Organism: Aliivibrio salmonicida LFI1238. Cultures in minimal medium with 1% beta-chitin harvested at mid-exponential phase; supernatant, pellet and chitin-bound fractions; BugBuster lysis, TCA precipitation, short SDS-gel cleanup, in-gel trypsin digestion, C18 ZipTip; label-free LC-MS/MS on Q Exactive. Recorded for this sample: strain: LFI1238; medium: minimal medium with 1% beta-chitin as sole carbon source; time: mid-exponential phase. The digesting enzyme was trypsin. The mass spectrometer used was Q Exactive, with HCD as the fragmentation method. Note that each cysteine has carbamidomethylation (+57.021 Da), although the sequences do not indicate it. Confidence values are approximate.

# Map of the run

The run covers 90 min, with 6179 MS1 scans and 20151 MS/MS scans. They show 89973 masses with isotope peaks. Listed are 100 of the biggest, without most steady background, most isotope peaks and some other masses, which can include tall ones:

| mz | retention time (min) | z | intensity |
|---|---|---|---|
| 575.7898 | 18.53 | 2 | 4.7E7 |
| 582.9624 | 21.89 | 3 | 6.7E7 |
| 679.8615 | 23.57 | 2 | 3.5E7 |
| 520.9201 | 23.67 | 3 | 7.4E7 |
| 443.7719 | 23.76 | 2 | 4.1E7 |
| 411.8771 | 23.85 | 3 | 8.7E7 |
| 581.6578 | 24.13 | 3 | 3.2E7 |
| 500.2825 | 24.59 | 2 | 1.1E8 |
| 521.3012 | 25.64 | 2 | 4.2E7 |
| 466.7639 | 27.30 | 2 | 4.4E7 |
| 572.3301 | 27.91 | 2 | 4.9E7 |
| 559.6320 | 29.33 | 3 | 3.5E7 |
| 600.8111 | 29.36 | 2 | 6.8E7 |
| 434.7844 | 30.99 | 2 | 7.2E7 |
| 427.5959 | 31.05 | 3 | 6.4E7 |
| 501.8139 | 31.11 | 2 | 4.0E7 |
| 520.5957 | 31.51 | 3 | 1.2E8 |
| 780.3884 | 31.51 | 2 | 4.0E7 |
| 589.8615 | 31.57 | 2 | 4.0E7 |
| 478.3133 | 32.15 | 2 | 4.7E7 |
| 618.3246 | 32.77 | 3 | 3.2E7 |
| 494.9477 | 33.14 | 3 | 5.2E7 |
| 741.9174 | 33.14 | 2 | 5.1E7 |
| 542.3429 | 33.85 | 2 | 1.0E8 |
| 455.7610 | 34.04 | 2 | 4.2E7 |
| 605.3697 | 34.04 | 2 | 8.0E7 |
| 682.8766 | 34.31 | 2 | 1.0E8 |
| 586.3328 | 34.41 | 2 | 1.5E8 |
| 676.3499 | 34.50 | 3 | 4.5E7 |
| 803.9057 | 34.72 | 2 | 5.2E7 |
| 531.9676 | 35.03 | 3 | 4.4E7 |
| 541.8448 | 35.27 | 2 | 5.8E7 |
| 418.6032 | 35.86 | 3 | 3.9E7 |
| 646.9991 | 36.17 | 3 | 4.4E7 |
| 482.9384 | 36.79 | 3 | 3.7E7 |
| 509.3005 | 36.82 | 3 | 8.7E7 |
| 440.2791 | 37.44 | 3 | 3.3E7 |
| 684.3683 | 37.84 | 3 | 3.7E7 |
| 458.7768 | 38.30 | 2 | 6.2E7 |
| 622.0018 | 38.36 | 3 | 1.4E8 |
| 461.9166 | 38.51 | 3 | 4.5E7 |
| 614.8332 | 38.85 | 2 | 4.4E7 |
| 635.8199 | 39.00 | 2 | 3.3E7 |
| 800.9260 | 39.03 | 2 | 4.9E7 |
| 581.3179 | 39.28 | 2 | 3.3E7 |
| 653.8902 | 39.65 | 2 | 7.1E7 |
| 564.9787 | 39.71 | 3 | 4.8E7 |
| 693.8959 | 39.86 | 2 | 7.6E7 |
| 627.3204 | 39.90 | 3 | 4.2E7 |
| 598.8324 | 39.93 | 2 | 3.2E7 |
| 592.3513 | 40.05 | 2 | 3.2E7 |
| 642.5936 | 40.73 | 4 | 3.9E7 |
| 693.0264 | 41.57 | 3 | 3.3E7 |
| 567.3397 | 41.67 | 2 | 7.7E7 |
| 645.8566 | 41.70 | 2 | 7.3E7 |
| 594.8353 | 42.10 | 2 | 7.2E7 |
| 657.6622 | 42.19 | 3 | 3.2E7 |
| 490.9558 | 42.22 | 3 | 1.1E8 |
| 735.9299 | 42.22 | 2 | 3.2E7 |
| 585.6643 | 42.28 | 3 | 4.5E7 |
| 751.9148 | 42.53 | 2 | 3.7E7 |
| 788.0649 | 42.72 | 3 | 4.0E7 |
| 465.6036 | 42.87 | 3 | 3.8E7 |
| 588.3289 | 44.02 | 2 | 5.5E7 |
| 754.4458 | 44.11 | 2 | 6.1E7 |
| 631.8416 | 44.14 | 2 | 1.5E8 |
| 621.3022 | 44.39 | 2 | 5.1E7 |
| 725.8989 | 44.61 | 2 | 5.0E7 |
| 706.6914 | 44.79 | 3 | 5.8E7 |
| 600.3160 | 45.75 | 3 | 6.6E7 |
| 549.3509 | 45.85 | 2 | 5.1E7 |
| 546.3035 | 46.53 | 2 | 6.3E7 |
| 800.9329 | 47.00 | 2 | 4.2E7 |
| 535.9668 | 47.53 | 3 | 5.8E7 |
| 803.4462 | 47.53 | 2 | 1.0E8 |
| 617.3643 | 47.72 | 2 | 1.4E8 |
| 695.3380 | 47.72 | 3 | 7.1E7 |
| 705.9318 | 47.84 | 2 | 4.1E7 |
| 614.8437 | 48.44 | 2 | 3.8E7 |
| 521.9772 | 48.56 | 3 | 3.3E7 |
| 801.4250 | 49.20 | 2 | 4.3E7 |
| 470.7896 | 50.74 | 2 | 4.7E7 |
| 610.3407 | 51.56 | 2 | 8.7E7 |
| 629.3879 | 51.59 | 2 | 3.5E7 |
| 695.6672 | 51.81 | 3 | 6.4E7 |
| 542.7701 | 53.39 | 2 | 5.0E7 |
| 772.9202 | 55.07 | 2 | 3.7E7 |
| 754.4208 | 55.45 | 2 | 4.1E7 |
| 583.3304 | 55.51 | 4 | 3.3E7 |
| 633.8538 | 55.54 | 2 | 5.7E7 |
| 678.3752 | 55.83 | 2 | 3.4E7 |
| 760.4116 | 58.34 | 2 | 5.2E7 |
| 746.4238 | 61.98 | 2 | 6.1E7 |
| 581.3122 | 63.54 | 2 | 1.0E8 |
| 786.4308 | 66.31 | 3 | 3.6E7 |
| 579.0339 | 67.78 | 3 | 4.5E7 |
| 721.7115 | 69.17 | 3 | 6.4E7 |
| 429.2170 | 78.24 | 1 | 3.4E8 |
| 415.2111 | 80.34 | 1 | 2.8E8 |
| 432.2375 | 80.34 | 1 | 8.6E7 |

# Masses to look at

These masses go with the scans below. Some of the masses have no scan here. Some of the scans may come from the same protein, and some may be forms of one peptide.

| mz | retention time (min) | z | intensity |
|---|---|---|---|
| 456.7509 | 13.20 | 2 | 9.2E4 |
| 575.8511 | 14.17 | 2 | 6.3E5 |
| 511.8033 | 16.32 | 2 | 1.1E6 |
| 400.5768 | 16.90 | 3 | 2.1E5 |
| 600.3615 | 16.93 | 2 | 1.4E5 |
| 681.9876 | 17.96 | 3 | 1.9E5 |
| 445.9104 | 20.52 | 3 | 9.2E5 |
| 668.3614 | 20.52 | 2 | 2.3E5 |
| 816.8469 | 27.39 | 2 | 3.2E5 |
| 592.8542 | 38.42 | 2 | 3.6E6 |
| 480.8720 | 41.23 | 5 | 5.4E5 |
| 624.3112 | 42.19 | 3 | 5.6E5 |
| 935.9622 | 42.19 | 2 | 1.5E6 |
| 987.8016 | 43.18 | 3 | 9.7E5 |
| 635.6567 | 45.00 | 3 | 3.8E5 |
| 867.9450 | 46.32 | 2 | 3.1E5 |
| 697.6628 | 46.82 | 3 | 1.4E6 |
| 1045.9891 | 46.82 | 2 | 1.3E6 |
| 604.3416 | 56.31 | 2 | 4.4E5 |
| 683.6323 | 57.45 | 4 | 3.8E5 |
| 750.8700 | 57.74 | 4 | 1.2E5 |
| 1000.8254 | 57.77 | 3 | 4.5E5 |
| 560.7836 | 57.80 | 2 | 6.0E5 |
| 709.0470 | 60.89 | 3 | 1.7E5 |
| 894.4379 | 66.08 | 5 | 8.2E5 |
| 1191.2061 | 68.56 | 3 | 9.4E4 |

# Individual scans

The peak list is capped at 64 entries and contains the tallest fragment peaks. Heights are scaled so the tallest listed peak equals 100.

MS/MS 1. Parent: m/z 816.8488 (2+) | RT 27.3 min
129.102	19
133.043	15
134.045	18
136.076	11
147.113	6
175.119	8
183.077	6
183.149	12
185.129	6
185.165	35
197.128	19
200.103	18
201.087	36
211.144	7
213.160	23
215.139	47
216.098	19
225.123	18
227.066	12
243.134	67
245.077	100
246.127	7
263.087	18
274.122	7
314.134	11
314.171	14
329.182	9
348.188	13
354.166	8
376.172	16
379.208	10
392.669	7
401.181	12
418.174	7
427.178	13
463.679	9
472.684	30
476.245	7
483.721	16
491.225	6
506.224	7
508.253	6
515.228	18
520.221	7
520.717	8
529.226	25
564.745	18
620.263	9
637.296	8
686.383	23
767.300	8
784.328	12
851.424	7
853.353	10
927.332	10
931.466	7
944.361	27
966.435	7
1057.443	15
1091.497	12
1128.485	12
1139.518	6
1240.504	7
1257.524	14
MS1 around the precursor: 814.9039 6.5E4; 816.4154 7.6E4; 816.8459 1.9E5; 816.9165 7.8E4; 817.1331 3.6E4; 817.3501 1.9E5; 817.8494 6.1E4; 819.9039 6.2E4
Plausible peptides:
1. QIHEEM(+15.99)CLAELED (0.99)
Source protein: Flavodoxin (fldA, B6EHM0)
Assigned peaks: 245.08: y2-H2O | 243.13: int EL | 215.14: int EL-CO | 201.09: int AE | 472.68: b7^2 | 944.36: b7 | 529.23: b8^2 | 263.09: y2 | 134.05: y1 | 225.12: b2-NH3 | 564.75: b9^2 | 376.17: y3 | 133.04: imm. C(cam) | 1057.44: b8 | 1257.52: b10 | 314.17: int LAE | 1128.49: b9 | 784.33: b6 | 379.21: b3 | 927.33: b7-NH3 | 620.26: b5-NH3 | 463.68: b7-H2O^2 | 637.30: b5 | 520.72: b8-NH3^2 | 767.30: b6-NH3 | 392.67: b6^2 | 274.12: int CL | 1240.50: b10-NH3 | 246.13: int CL-CO | 520.22: b8-H2O^2 | 185.13: int LA | 183.08: int AE-H2O | 491.23: b4-NH3 | 508.25: b4

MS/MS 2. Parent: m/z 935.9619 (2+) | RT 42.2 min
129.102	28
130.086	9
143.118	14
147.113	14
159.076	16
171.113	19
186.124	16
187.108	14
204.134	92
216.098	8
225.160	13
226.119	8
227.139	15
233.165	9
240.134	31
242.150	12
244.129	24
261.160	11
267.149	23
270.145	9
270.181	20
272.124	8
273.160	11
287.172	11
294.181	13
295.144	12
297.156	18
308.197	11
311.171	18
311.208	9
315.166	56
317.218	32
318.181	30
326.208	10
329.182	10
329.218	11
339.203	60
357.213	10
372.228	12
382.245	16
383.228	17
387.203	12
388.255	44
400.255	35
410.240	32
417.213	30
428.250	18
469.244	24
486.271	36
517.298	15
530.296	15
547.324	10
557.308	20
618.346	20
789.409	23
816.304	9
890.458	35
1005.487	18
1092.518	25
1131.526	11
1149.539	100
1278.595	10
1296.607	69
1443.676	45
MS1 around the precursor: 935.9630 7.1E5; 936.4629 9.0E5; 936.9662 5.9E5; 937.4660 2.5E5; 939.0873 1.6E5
Plausible peptides:
1. ASVGLFFGSDTGNTEAIGK (0.99)
Source protein: Flavodoxin (fldA, B6EHM0)
Assigned peaks: 1149.54: y12 | 204.13: y2 | 1296.61: y13 | 315.17: b4 | 1443.68: y14 | 388.26: y4 | 400.26: a5 | 890.46: y9 | 317.22: y3 | 410.24: b5-H2O | 240.13: b3-H2O | 318.18: int GLF | 129.10: y1-H2O | 1092.52: y11 | 244.13: int SVG | 267.15: int FF-CO | 789.41: y8 | 557.31: b6-H2O | 618.35: y6 | 270.18: int VGL | 171.11: int GL | 1005.49: y10 | 297.16: b4-H2O | 428.25: b5 | 159.08: b2 | 186.12: y2-H2O | 517.30: y5 | 147.11: y1 | 187.11: y2-NH3 | 143.12: int GL-CO | 295.14: int FF | 242.15: int AIG | 287.17: a4 | 1131.53: y12-H2O | 261.16: int LF | 1278.60: y13-H2O | 357.21: int SVGL | 130.09: y1-NH3 | 233.17: int LF-CO | 226.12: int SVG-H2O | 216.10: int NT

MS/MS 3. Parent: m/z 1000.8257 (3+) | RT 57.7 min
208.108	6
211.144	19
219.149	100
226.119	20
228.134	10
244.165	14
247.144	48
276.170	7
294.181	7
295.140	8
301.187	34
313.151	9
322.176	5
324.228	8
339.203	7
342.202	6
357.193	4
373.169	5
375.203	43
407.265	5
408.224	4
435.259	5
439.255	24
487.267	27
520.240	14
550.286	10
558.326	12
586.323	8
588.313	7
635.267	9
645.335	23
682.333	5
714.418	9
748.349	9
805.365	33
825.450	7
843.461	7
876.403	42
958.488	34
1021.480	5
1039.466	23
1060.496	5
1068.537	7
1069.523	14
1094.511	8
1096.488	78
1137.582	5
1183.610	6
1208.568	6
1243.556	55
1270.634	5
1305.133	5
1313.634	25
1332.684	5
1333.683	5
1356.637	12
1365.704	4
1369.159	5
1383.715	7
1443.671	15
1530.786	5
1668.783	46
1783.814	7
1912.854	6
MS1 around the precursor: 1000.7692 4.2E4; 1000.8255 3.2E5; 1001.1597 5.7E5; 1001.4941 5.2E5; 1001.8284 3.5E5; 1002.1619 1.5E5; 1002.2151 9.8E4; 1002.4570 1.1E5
Plausible peptides:
1. FVQPILDFKEDPQSLFGYACGTWGPK (0.99)
Source protein: Glucose-6-phosphate 1-dehydrogenase (zwf, B6ERV7)
Assigned peaks: 219.15: a2 | 1096.49: y10 | 1243.56: y11 | 247.14: b2 | 1668.78: y15 | 375.20: b3 | 876.40: y8 | 301.19: y3 | 805.37: y7 | 487.27: y4 | 1313.63: y23^2 | 439.26: int PILD | 645.34: y6 | 1039.47: y9 | 226.12: int QP | 211.14: int PI | 1443.67: y13 | 520.24: y9^2 | 244.17: y2 | 1356.64: y12 | 228.13: int VQ | 714.42: int PILDFK | 313.15: int PQS | 586.32: int PILDF | 324.23: int PIL | 1094.51: y19^2 | 295.14: int PQS-H2O | 588.31: y5 | 339.20: int QPI | 276.17: int FK | 1783.81: y16 | 1912.85: y17 | 1208.57: y21^2 | 342.20: int ILD | 1333.68: b11 13C | 1332.68: b11 | 373.17: int KED | 1369.16: y24-NH3^2 | 1305.13: y23-NH3^2 | 357.19: b3-H2O

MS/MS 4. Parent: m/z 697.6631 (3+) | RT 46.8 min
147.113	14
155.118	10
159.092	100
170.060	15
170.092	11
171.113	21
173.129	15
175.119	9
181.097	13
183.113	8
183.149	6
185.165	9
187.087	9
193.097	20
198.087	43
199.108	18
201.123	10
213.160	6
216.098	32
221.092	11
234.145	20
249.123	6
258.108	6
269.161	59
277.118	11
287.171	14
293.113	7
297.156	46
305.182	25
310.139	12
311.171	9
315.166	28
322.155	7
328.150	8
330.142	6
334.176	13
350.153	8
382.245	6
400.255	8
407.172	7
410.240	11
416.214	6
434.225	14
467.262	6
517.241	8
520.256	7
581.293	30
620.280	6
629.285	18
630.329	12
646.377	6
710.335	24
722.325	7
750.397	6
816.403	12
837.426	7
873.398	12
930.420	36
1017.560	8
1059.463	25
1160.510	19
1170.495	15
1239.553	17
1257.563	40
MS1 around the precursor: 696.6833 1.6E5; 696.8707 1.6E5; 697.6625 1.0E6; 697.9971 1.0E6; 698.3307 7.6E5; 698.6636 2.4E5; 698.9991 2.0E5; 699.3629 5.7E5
Plausible peptides:
1. GGTVIGYWPTEGYEFEASK (0.99)
Source protein: Flavodoxin (fldA, B6EHM0)
Assigned peaks: 159.09: imm. W | 297.16: b4-H2O | 198.09: b3-H2O | 1257.56: y11 | 930.42: y8 | 216.10: b3 | 581.29: y5 | 315.17: b4 | 1059.46: y9 | 305.18: y3 | 710.34: y6 | 171.11: int IG | 193.10: int GY-CO | 234.15: y2 | 1160.51: y10 | 629.29: y11^2 | 199.11: int PT | 1239.55: y11-H2O | 173.13: int TV-CO | 287.17: y3-H2O | 147.11: y1 | 434.23: y4 | 334.18: int IGY | 181.10: int PT-H2O | 310.14: int PTE-H2O | 873.40: y7 | 816.40: b8-H2O | 630.33: b7-H2O | 221.09: int GY | 277.12: int EF | 410.24: b5-H2O | 201.12: int TV | 185.17: int VI-CO | 328.15: int PTE | 183.11: int TV-H2O | 350.15: int YW | 293.11: int YE | 322.16: int YW-CO | 407.17: int GYW | 520.26: int IGYW | 722.33: y12^2 | 213.16: int VI | 467.26: b6-H2O | 620.28: y11-H2O^2 | 416.21: y4-H2O | 249.12: int EF-CO

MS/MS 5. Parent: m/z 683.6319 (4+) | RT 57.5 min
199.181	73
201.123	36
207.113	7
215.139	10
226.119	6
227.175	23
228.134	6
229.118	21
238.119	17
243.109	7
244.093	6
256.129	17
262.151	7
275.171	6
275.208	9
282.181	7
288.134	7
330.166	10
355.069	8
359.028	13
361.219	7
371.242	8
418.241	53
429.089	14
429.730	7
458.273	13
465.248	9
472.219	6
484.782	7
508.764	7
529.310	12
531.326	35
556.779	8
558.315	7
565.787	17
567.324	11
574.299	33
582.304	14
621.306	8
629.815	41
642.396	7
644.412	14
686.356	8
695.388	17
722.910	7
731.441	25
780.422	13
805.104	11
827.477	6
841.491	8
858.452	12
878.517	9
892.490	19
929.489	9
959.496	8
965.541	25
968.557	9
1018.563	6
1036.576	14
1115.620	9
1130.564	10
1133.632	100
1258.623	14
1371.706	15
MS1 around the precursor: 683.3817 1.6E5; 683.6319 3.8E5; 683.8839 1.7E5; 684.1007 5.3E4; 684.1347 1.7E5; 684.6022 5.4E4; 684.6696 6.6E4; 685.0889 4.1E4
Plausible peptides:
1. LIPALYHLYASNQLPASFSILGVSR isolated at M+1 (0.90)
Source protein: Glucose-6-phosphate 1-dehydrogenase (zwf, B6ERV7)
Assigned peaks: 1133.63: y11 | 199.18: a2 | 418.24: y4 | 201.12: int SI | 531.33: y5 | 965.54: y9 | 731.44: y7 | 227.18: b2 | 238.12: int PAS-H2O | 695.39: int PALYHL | 256.13: int PAS | 582.30: int PALYH | 644.41: y6 | 1036.58: y10 | 567.32: y11^2 | 878.52: y8 | 1115.62: y11-H2O | 361.22: y3 | 558.32: y11-H2O^2 | 262.15: y2 | 282.18: int IPA | 243.11: int NQ | 1018.56: y10-H2O

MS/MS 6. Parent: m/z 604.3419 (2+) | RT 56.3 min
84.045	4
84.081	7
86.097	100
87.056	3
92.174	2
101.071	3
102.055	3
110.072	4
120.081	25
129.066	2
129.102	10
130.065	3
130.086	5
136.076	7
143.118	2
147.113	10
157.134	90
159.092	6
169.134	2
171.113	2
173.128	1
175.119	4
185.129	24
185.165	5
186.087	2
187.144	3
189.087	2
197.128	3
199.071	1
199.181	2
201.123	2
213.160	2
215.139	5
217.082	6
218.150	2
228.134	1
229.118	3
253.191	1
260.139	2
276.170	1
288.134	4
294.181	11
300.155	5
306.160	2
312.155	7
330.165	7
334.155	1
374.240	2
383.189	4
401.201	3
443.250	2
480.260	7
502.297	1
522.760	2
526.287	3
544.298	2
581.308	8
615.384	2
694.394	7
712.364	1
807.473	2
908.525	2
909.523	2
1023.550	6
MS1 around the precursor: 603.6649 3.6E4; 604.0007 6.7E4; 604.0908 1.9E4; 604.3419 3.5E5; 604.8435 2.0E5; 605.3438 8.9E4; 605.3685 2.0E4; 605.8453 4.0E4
Plausible peptides:
1. AIDTLLTWFK (0.99)
Source protein: tRNA uridine(34) hydroxylase (trhO, B6EQJ5)
Assigned peaks: 86.10: imm. L/I | 157.13: a2 | 120.08: imm. F | 185.13: b2 | 294.18: y2 | 147.11: y1 | 129.10: y1-H2O | 581.31: y4 | 480.26: y3 | 694.39: y5 | 312.16: int IDT-H2O | 84.08: imm. K-NH3 | 330.17: int IDT | 217.08: int DT | 159.09: imm. W | 1023.55: y8 | 130.09: y1-NH3 | 215.14: int TL | 300.16: b3 | 288.13: int TW | 383.19: b4-H2O | 229.12: int ID | 401.20: b4 | 197.13: int TL-H2O | 187.14: int TL-CO | 189.09: int DT-CO | 306.16: int WF-CO | 201.12: int ID-CO | 909.52: y7 13C | 443.25: int IDTL | 908.53: y7 | 260.14: int TW-CO | 807.47: y6 | 199.07: int DT-H2O | 334.16: int WF | 276.17: y2-H2O

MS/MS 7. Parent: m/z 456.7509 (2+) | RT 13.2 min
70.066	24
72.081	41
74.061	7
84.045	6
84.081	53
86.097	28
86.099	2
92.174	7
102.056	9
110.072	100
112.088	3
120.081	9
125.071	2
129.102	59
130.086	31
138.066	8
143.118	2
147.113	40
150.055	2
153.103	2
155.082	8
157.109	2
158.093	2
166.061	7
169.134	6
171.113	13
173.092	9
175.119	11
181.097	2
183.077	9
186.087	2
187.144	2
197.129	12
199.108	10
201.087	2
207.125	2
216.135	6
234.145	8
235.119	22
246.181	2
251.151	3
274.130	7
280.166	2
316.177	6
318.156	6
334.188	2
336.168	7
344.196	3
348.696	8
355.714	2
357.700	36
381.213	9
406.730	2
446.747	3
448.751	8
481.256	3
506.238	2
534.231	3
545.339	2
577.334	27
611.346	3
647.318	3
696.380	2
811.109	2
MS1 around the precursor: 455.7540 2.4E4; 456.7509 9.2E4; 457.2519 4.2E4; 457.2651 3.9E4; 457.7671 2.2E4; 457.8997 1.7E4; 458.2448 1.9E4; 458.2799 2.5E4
Plausible peptides:
1. TPHPVFSK (0.99)
Source protein: Glucose-6-phosphate 1-dehydrogenase (zwf, B6ERV7)
Assigned peaks: 110.07: imm. H | 129.10: y1-H2O | 84.08: imm. K-NH3 | 72.08: imm. V | 147.11: y1 | 357.70: y6^2 | 130.09: y1-NH3 | 577.33: y5 | 70.07: imm. P | 235.12: int PH | 171.11: a2 | 197.13: int PV | 199.11: b2 | 381.21: y3 | 120.08: imm. F | 234.15: y2 | 348.70: y6-H2O^2 | 74.06: a1 | 336.17: b3 | 216.14: y2-H2O | 169.13: int PV-CO | 318.16: b3-H2O | 481.26: int HPVF | 344.20: int PVF | 334.19: int HPV | 696.38: y6-H2O | 207.13: int PH-CO | 280.17: y5-H2O^2 | 181.10: b2-H2O

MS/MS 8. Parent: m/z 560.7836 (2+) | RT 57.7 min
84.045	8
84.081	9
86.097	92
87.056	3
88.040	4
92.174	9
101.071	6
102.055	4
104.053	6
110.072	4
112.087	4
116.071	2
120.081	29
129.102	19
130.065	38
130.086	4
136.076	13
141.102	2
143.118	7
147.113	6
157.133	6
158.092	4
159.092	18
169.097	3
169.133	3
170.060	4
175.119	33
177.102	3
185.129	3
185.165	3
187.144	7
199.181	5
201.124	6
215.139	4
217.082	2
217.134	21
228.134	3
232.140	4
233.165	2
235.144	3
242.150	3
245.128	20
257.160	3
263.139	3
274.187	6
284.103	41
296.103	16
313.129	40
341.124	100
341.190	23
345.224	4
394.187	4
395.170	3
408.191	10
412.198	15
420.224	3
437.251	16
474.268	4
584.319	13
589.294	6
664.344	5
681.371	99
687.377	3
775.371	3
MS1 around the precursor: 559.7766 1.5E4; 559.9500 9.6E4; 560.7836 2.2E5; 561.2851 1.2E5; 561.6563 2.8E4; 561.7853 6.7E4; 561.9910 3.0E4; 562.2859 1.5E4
Plausible peptides:
1. WN(-17.03)GVPFYVR (0.70)
Source protein: Glucose-6-phosphate 1-dehydrogenase (zwf, B6ERV7), if the peptide is right
Assigned peaks: 341.12: b3 | 681.37: y5 | 284.10: b2 | 313.13: a3 | 175.12: y1 | 120.08: imm. F | 341.19: y5^2 | 217.13: int PF-CO | 245.13: int PF | 159.09: imm. W | 437.25: y3 | 584.32: y4 | 136.08: imm. Y | 408.19: int PFY | 274.19: y2 | 664.34: y5-NH3 | 112.09: imm. R-NH3 | 158.09: y1-NH3 | 420.22: y3-NH3 | 235.14: int YV-CO | 257.16: y2-NH3 | 263.14: int YV

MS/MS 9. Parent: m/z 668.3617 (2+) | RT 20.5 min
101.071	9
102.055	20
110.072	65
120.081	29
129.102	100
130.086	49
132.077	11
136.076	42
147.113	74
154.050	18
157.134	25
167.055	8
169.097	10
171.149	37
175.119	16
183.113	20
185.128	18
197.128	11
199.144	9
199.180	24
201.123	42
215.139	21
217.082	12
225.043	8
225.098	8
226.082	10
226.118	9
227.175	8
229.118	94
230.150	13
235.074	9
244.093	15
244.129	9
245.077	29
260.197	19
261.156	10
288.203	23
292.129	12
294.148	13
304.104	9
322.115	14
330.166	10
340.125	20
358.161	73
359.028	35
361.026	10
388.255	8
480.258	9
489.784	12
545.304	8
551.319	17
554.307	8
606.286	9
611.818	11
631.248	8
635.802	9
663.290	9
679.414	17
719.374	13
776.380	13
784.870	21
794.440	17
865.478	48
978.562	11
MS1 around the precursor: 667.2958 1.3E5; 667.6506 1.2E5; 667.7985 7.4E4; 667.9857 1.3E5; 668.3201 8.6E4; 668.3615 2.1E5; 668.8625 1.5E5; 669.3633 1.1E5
Plausible peptides:
1. LDEIADKYQIK (0.99)
Source protein: Glucose-6-phosphate 1-dehydrogenase (zwf, B6ERV7)
Assigned peaks: 129.10: y1-H2O | 229.12: b2 | 147.11: y1 | 358.16: b3 | 130.09: y1-NH3 | 865.48: y7 | 136.08: imm. Y | 201.12: a2 | 245.08: int DE | 157.13: int IA-CO | 102.06: imm. E | 260.20: y2 | 185.13: int IA | 679.41: y5 | 551.32: y4 | 794.44: y6 | 217.08: int DE-CO | 292.13: int YQ | 489.78: y8^2 | 611.82: y10^2 | 978.56: y8 | 330.17: a3 | 101.07: imm. Q | 244.13: int DK | 545.30: y9-H2O^2 | 388.26: y3 | 554.31: y9^2

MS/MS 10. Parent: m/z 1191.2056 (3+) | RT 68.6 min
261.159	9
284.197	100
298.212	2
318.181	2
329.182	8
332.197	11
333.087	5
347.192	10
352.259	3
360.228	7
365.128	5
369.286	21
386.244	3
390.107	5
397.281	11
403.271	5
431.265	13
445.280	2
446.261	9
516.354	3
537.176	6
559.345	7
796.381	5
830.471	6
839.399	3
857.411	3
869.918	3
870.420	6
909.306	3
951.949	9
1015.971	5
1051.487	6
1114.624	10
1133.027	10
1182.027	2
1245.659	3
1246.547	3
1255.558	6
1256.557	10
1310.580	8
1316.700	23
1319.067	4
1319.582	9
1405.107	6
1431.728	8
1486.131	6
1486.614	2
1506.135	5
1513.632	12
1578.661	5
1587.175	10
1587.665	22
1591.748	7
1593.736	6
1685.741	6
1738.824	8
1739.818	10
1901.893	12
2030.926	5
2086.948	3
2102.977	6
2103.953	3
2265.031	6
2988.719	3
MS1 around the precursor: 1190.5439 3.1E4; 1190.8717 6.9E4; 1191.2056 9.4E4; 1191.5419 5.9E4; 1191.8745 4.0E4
Plausible peptides:
1. LVAIFGCGDQEDYAEYFCDAMGNIRDIVEAK isolated at M+2 (0.99)
Source protein: Flavodoxin (fldA, B6EHM0)
Assigned peaks: 284.20: b3 | 1316.70: y12 | 1587.67: y27^2 13C | 369.29: a4 | 431.27: int VAIF | 1513.63: y26^2 | 1901.89: y16 | 397.28: b4 | 332.20: int AIF | 1114.62: y10 | 347.19: y3 | 1133.03: y19^2 | 1587.18: y27^2 | 1739.82: y15 13C | 261.16: int IF | 446.26: y4 | 1310.58: y22-NH3^2 | 1431.73: y13 | 1738.82: y15 | 329.18: y3-H2O | 559.35: y5 | 1591.75: y14 | 1405.11: y24^2 | 870.42: y15^2 13C | 830.47: y7 | 2265.03: y19 | 1051.49: y18^2 | 365.13: int FGC | 390.11: int GCGD | 796.38: y14^2 | 333.09: int CGD | 1578.66: y27-NH3^2 | 1506.14: b26^2 | 2030.93: y17 | 1015.97: y17^2 | 869.92: y15^2 | 1246.55: y21-NH3^2 | 1245.66: y11 | 318.18: int IFG | 1182.03: y20-NH3^2

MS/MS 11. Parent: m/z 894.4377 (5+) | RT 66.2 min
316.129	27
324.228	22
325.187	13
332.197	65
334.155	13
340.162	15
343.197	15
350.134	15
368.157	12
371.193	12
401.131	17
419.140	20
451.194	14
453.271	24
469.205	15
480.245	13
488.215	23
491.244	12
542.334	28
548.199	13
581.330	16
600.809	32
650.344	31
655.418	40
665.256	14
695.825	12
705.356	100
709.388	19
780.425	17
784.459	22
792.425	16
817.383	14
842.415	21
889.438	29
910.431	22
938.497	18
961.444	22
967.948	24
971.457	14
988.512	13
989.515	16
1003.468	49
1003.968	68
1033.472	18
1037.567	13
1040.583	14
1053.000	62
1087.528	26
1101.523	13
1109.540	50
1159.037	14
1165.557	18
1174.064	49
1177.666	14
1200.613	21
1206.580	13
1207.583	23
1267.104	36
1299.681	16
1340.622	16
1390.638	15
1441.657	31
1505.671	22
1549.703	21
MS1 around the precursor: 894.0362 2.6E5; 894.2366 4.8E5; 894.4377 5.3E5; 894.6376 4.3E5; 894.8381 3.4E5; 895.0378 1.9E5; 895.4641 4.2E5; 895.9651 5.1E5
Plausible peptides: unassigned

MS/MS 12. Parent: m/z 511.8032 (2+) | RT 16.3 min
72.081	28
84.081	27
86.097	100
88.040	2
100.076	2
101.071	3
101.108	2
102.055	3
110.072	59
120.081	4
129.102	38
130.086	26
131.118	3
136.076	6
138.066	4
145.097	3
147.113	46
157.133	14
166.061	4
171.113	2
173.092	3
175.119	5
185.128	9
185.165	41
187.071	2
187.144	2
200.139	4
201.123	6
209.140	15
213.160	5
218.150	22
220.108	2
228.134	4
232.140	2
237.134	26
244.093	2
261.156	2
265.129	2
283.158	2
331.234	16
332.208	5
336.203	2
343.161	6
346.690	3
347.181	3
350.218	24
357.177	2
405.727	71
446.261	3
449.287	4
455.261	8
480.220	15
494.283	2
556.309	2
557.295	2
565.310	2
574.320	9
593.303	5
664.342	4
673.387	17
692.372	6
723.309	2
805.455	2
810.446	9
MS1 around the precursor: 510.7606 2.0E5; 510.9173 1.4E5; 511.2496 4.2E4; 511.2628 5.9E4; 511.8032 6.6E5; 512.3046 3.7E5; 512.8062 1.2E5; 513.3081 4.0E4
Plausible peptides:
1. LVHVQDIAK (0.99)
Source protein: Flavodoxin (fldA, B6EHM0)
Assigned peaks: 86.10: imm. L/I | 405.73: y7^2 | 110.07: imm. H | 147.11: y1 | 185.17: a2 | 129.10: y1-H2O | 72.08: imm. V | 84.08: imm. K-NH3 | 237.13: int VH | 130.09: y1-NH3 | 350.22: b3 | 218.15: y2 | 673.39: y6 | 331.23: y3 | 480.22: int HVQD | 209.14: int VH-CO | 157.13: int IA-CO | 574.32: y5 | 185.13: int IA | 810.45: y7 | 455.26: y8^2 | 343.16: int VQD | 201.12: y2-NH3 | 692.37: b6 | 332.21: b3-H2O | 213.16: b2 | 200.14: y2-H2O | 228.13: int VQ | 449.29: b4 | 446.26: y4 | 101.07: imm. Q | 346.69: b6^2 | 357.18: int QDI | 557.30: y5-NH3 | 336.20: int VHV | 805.46: b7 | 101.11: imm. K | 88.04: imm. D | 556.31: y5-H2O | 244.09: int QD

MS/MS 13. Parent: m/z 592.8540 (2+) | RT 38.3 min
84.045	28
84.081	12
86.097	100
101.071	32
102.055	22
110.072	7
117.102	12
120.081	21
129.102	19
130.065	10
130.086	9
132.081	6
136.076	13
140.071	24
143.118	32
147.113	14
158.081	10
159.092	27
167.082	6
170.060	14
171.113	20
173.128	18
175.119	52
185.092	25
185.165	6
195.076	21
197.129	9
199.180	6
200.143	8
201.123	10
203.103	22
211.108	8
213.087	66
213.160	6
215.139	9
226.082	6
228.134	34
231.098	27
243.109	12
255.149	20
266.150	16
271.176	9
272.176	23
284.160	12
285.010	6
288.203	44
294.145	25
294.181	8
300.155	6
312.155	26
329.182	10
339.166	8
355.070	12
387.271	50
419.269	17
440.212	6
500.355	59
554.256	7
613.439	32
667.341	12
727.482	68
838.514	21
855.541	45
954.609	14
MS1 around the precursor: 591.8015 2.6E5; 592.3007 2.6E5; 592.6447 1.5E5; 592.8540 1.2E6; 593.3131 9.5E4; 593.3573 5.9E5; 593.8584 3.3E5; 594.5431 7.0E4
Plausible peptides:
1. ETVQNLLVLR (0.99)
Source protein: Glucose-6-phosphate 1-dehydrogenase (zwf, B6ERV7)
Assigned peaks: 86.10: imm. L/I | 727.48: y6 | 213.09: b2-H2O | 500.36: y4 | 175.12: y1 | 387.27: y3 | 855.54: y7 | 288.20: y2 | 228.13: int VQ | 613.44: y5 | 101.07: imm. Q | 84.05: imm. E-H2O | 231.10: b2 | 312.16: b3-H2O | 102.06: a1 | 203.10: a2 | 838.51: y7-NH3 | 173.13: int TV-CO | 954.61: y8 | 243.11: int QN | 667.34: b6-H2O | 329.18: int TVQ | 201.12: int TV | 271.18: y2-NH3 | 554.26: b5-H2O | 213.16: int LV | 185.17: int LV-CO | 440.21: b4-H2O

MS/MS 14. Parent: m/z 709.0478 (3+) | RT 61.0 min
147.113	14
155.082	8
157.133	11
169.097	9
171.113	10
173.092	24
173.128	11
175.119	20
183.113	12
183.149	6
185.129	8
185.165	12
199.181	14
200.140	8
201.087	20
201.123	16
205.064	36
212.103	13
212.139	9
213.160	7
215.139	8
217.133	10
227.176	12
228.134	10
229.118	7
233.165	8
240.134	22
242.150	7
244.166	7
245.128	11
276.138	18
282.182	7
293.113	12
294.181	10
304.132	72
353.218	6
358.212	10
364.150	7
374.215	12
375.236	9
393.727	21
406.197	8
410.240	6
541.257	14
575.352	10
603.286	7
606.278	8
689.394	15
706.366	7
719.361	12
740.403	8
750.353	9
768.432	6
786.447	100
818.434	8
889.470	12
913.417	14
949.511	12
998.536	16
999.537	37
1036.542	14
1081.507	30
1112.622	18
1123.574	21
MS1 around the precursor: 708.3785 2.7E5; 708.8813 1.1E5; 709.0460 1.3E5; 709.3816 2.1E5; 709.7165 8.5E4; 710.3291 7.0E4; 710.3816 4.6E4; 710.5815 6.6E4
Plausible peptides:
1. AEYELLVALSSYPNTVLSR (0.99)
Source protein: TorCAD operon transcriptional regulatory protein TorR (torR, B6EH88)
Assigned peaks: 786.45: y7 | 173.09: a2 | 393.73: y7^2 | 1123.57: y10 | 201.09: b2 | 175.12: y1 | 689.39: y6 | 1036.54: y9 | 949.51: y8 | 889.47: b8 | 719.36: b6 | 575.35: y5 | 358.21: y3-NH3 | 375.24: y3 | 406.20: int YEL | 818.43: b7 | 606.28: b5 | 364.15: b3 | 768.43: y7-H2O

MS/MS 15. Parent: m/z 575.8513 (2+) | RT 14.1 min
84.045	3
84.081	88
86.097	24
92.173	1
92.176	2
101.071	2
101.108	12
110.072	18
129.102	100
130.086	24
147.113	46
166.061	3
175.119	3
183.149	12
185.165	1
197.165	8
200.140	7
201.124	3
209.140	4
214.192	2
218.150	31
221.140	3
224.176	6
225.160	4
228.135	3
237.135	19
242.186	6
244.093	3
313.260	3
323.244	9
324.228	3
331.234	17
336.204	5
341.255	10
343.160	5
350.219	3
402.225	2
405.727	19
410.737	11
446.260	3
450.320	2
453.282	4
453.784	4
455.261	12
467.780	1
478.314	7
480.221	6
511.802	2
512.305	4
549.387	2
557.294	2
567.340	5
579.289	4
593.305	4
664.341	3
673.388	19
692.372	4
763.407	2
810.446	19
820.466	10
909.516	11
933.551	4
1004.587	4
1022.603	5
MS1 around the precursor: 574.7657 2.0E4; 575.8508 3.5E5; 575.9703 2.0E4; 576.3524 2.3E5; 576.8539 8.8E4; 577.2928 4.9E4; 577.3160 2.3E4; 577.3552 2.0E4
Against scan 12, this peptide measures about 128.10 Da heavier. The peaks in common include scan 12's y1, y2, y3, y4, y6, y7, y7^2 and y8^2. Shifted by that mass, divided by the ion's charge: that scan's b2 to 341.26 (b3 here), b3 to 478.31 (b4 here), b6 to 820.47 (b7 here), b6^2 to 410.74 (b7^2 here), b7 to 933.55 (b8 here).
Plausible peptides:
1. KLVHVQDIAK (0.99)
Source protein: Flavodoxin (fldA, B6EHM0)
Assigned peaks: 129.10: y1-H2O | 84.08: imm. K-NH3 | 147.11: y1 | 218.15: y2 | 86.10: imm. L/I | 130.09: y1-NH3 | 810.45: y7 | 405.73: y7^2 | 673.39: y6 | 237.14: int VH | 110.07: imm. H | 331.23: y3 | 101.11: a1 | 455.26: y8^2 | 410.74: b7^2 | 909.52: y8 | 341.26: b3 | 820.47: b7 | 323.24: b3-H2O | 200.14: y2-H2O | 478.31: b4 | 224.18: b2-H2O | 242.19: b2 | 480.22: int HVQD | 1022.60: y9 | 343.16: int VQD | 336.20: int VHV | 567.34: p-NH3^2 | 209.14: int VH-CO | 225.16: b2-NH3 | 933.55: b8 | 1004.59: b9 | 244.09: int QD | 313.26: a3 | 201.12: y2-NH3 | 84.05: imm. Q-NH3 | 350.22: int LVH | 228.14: int VQ | 446.26: y4 | 324.23: b3-NH3 | 101.07: imm. Q | 511.80: y9^2 | 402.23: b7-NH3^2 | 214.19: a2 | 557.29: y5-NH3 | 450.32: a4

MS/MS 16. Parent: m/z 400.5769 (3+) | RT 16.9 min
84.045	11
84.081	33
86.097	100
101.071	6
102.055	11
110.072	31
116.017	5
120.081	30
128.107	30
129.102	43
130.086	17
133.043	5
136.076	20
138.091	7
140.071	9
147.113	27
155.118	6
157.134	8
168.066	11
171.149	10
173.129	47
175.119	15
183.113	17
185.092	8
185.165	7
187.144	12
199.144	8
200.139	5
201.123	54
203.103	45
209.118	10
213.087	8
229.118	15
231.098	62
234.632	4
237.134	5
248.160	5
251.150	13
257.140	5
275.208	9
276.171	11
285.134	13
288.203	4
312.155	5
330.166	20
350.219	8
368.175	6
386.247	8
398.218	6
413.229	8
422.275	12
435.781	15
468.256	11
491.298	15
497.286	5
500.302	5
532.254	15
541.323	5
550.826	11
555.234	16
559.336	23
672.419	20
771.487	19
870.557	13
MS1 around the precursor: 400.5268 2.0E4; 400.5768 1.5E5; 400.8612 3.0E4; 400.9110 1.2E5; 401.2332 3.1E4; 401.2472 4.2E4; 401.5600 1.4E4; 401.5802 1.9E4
Plausible peptides:
1. VTEVVIHFKK (0.99)
Source protein: Glucose-6-phosphate 1-dehydrogenase (zwf, B6ERV7)
Assigned peaks: 86.10: imm. L/I | 231.10: int TE | 201.12: b2 | 173.13: a2 | 203.10: int TE-CO | 129.10: y1-H2O | 84.08: imm. K-NH3 | 110.07: imm. H | 120.08: imm. F | 147.11: y1 | 559.34: y4 | 672.42: y5 | 330.17: b3 | 771.49: y6 | 130.09: y1-NH3 | 183.11: b2-H2O | 491.30: y8-H2O^2 | 435.78: y7^2 | 229.12: int EV | 251.15: int IH | 870.56: y7 | 285.13: int HF | 422.28: y3 | 84.05: imm. E-H2O | 276.17: int FK | 102.06: imm. E | 550.83: y9^2 | 171.15: int VV-CO | 275.21: y2 | 199.14: int VV | 350.22: int VIH | 213.09: int TE-H2O | 386.25: y6^2 | 413.23: int HFK | 398.22: int IHF | 257.14: int HF-CO | 312.16: b3-H2O | 500.30: y8^2 | 541.32: y4-H2O | 497.29: int VIHF

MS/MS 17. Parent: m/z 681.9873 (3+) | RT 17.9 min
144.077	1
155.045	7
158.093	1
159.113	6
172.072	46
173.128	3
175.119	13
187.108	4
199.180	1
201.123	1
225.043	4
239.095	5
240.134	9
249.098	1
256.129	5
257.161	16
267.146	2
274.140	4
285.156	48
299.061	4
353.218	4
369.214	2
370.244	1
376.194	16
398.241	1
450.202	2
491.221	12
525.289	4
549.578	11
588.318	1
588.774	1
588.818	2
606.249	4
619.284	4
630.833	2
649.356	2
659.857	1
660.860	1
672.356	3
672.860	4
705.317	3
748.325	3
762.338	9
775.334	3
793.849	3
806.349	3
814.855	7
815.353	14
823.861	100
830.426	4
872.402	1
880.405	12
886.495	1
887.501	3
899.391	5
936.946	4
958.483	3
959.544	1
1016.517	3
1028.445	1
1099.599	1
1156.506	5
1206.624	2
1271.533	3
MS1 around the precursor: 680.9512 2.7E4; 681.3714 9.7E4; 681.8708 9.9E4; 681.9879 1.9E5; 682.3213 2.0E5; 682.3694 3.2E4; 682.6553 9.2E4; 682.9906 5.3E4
Plausible peptides:
1. GNLLPSYRDEHGVDDNSR (0.99)
Source protein: Glucose-6-phosphate 1-dehydrogenase (zwf, B6ERV7)
Assigned peaks: 823.86: y14^2 | 285.16: b3 | 172.07: b2 | 376.19: y3 | 257.16: a3 | 815.35: y14-NH3^2 | 175.12: y1 | 880.41: y15^2 | 491.22: y4 | 762.34: y7 | 814.86: y14-H2O^2 | 155.05: b2-NH3 | 899.39: y8 | 619.28: int PSYRD | 936.95: y16^2 | 606.25: y5 | 775.33: y13^2 | 1016.52: b9 | 748.33: int PSYRDE | 705.32: y6 | 267.15: b3-H2O | 450.20: y8^2 | 144.08: a2 | 158.09: y1-NH3 | 1028.45: y9 | 398.24: b4 | 370.24: a4

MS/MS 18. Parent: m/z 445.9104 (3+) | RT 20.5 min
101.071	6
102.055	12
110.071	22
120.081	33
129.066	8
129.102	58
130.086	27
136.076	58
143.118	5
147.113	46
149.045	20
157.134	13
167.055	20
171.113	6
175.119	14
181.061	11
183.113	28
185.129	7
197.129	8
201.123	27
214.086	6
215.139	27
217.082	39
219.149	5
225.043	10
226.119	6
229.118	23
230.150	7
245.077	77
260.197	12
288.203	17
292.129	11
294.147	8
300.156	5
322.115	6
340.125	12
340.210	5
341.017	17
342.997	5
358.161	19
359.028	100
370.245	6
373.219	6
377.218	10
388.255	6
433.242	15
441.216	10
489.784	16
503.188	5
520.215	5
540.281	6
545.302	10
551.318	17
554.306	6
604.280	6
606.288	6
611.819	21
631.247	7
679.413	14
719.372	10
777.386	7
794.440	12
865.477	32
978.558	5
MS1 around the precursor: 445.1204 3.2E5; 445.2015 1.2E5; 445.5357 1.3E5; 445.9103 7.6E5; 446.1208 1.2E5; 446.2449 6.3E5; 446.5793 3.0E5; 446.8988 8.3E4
Same neutral mass as scan 9, at another charge and at about the same time. Shared peaks include that scan's y4, y5, y6, y7, y8, y8^2, y9^2 and y10^2.
Plausible peptides:
1. LDEIADKYQIK (0.99)
Source protein: Glucose-6-phosphate 1-dehydrogenase (zwf, B6ERV7)
Assigned peaks: 129.10: y1-H2O | 136.08: imm. Y | 147.11: y1 | 865.48: y7 | 201.12: a2 | 130.09: y1-NH3 | 229.12: b2 | 611.82: y10^2 | 358.16: b3 | 551.32: y4 | 489.78: y8^2 | 433.24: y7^2 | 679.41: y5 | 794.44: y6 | 102.06: imm. E | 260.20: y2 | 545.30: y9-H2O^2 | 370.25: y3-H2O | 101.07: imm. Q | 388.26: y3 | 554.31: y9^2 | 978.56: y8 | 340.21: y5^2 | 300.16: int IAD
Another precursor seems to contribute: DSHYQVYFM(+15.99)K, charge 3, m/z 445.20; its peaks: 294.15: y2 | 340.13: b3 | 441.22: y3 | 503.19: b4 | 604.28: y4 | 631.25: b5

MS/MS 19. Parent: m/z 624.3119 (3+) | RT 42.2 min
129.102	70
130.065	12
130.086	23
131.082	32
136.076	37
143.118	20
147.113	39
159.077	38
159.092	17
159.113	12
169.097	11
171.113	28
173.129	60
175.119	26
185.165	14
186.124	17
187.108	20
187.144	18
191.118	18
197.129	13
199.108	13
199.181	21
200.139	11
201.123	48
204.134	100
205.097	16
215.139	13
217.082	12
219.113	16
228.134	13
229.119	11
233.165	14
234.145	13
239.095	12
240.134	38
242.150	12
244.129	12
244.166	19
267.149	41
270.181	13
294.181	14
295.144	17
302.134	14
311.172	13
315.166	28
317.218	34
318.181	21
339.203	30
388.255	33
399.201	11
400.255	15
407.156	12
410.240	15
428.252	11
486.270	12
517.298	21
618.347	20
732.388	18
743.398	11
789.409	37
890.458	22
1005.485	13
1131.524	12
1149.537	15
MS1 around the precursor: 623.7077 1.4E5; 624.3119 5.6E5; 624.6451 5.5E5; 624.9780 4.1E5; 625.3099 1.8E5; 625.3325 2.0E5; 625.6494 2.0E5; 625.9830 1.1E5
Same neutral mass as scan 2, at another charge and at about the same time. Shared peaks include scan 2's y3, y4, y5, y6, y8, y9, y10 and y12.
Plausible peptides:
1. ASVGLFFGSDTGNTEAIGK (0.99)
Source protein: Flavodoxin (fldA, B6EHM0)
Assigned peaks: 204.13: y2 | 129.10: y1-H2O | 267.15: int FF-CO | 147.11: y1 | 159.08: b2 | 240.13: b3-H2O | 789.41: y8 | 317.22: y3 | 388.26: y4 | 131.08: a2 | 315.17: b4 | 171.11: int GL | 130.09: y1-NH3 | 890.46: y9 | 318.18: int GLF | 517.30: y5 | 618.35: y6 | 143.12: int GL-CO | 187.11: y2-NH3 | 732.39: y7 | 295.14: int FF | 186.12: y2-H2O | 205.10: int FG | 410.24: b5-H2O | 1149.54: y12 | 400.26: a5 | 302.13: int TEA | 1005.49: y10 | 270.18: int VGL | 217.08: int DT | 244.13: int SVG | 1131.52: y12-H2O | 159.11: y3^2 | 407.16: int FGSD | 242.15: int AIG | 428.25: b5

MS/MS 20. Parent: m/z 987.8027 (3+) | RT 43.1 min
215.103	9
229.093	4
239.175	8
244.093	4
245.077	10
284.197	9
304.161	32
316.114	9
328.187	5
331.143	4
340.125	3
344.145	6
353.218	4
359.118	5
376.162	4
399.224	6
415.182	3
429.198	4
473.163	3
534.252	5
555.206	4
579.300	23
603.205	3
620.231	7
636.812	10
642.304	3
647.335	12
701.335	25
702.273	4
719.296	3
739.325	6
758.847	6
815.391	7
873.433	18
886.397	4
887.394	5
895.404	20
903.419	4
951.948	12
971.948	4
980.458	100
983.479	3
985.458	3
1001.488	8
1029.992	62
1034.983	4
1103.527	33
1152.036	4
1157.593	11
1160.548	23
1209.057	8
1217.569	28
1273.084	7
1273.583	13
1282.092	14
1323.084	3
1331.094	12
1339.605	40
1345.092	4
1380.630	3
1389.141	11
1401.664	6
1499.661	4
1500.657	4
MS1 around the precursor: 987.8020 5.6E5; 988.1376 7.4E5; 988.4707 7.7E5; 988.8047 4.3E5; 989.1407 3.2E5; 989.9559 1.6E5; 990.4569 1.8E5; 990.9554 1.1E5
Plausible peptides:
1. ALVDENNFVGLCIDEDRQPELTEER (0.99)
Source protein: Flavodoxin (fldA, B6EHM0)
Assigned peaks: 980.46: y16^2 | 1029.99: y17^2 | 1339.61: y22^2 | 1103.53: y18^2 | 304.16: y2 | 1217.57: y20^2 | 701.34: y11^2 | 579.30: y9^2 | 1160.55: y19^2 | 895.40: y14^2 | 873.43: y7 | 1282.09: y21^2 | 1273.58: y21-NH3^2 | 1331.09: y22-NH3^2 | 647.34: y5 | 951.95: y15^2 | 1389.14: y23^2 | 1157.59: y9 | 636.81: y10^2 | 245.08: int DE | 215.10: int VD | 284.20: b3 | 1001.49: y8 | 1209.06: y20-NH3^2 | 815.39: y13^2 | 1273.08: y21-H2O^2 | 758.85: y12^2 | 399.22: b4 | 1401.66: y11 | 739.33: b7-NH3 | 344.15: int VDE | 534.25: y4 | 328.19: int LVD | 359.12: int DEN | 886.40: b8-NH3 | 229.09: int NN | 244.09: int EN | 1152.04: y19-NH3^2 | 376.16: int NNF | 903.42: b8 | 1500.66: y12-NH3 13C | 331.14: int GLC | 971.95: b17-H2O^2 | 1499.66: y12-NH3 | 473.16: int DENN | 985.46: b9-NH3 | 1380.63: y23-NH3^2 | 983.48: y8-H2O | 642.30: b6

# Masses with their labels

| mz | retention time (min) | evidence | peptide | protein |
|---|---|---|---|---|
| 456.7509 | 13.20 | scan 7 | TPHPVFSK | zwf |
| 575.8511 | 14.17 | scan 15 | KLVHVQDIAK | fldA |
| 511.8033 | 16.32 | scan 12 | LVHVQDIAK | fldA |
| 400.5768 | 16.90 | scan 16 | VTEVVIHFKK | zwf |
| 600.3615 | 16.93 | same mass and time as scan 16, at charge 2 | VTEVVIHFKK | zwf |
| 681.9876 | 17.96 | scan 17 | GNLLPSYRDEHGVDDNSR | zwf |
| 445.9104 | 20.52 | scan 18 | LDEIADKYQIK | zwf |
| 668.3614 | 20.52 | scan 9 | LDEIADKYQIK | zwf |
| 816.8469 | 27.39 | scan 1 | QIHEEM(+15.99)CLAELED | fldA |
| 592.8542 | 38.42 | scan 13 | ETVQNLLVLR | zwf |
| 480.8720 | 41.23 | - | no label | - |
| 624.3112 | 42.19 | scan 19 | ASVGLFFGSDTGNTEAIGK | fldA |
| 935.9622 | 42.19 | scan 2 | ASVGLFFGSDTGNTEAIGK | fldA |
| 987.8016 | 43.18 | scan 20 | ALVDENNFVGLCIDEDRQPELTEER | fldA |
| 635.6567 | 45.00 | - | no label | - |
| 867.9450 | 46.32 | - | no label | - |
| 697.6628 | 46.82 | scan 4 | GGTVIGYWPTEGYEFEASK | fldA |
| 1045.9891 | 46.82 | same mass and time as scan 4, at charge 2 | GGTVIGYWPTEGYEFEASK | fldA |
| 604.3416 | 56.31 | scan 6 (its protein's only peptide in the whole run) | AIDTLLTWFK | trhO (rests on one peptide) |
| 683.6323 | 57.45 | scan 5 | LIPALYHLYASNQLPASFSILGVSR isolated at M+1 | zwf |
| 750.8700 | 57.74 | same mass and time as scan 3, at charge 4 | FVQPILDFKEDPQSLFGYACGTWGPK | zwf |
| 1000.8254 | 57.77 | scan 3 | FVQPILDFKEDPQSLFGYACGTWGPK | zwf |
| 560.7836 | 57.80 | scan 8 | WN(-17.03)GVPFYVR (uncertain) | zwf, if the peptide is right |
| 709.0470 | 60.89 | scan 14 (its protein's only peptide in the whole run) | AEYELLVALSSYPNTVLSR | torR (rests on one peptide) |
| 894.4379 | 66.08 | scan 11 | no label | - |
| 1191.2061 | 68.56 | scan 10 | LVAIFGCGDQEDYAEYFCDAMGNIRDIVEAK isolated at M+2 | fldA |

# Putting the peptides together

- Scans 1, 2, 4, 10, 12, 15, 19 and 20: 7 peptides of Flavodoxin (fldA, B6EHM0). These scans cover residues 2-20, 29-38, 82-156 and 163-175 of its 175 residues.
- Scans 3, 5, 7, 9, 13, 16, 17 and 18: 7 peptides of Glucose-6-phosphate 1-dehydrogenase (zwf, B6ERV7). These scans cover residues 23-47, 101-111, 187-196, 300-317, 350-367 and 447-472 of its 500 residues. Scan 8 may belong here too.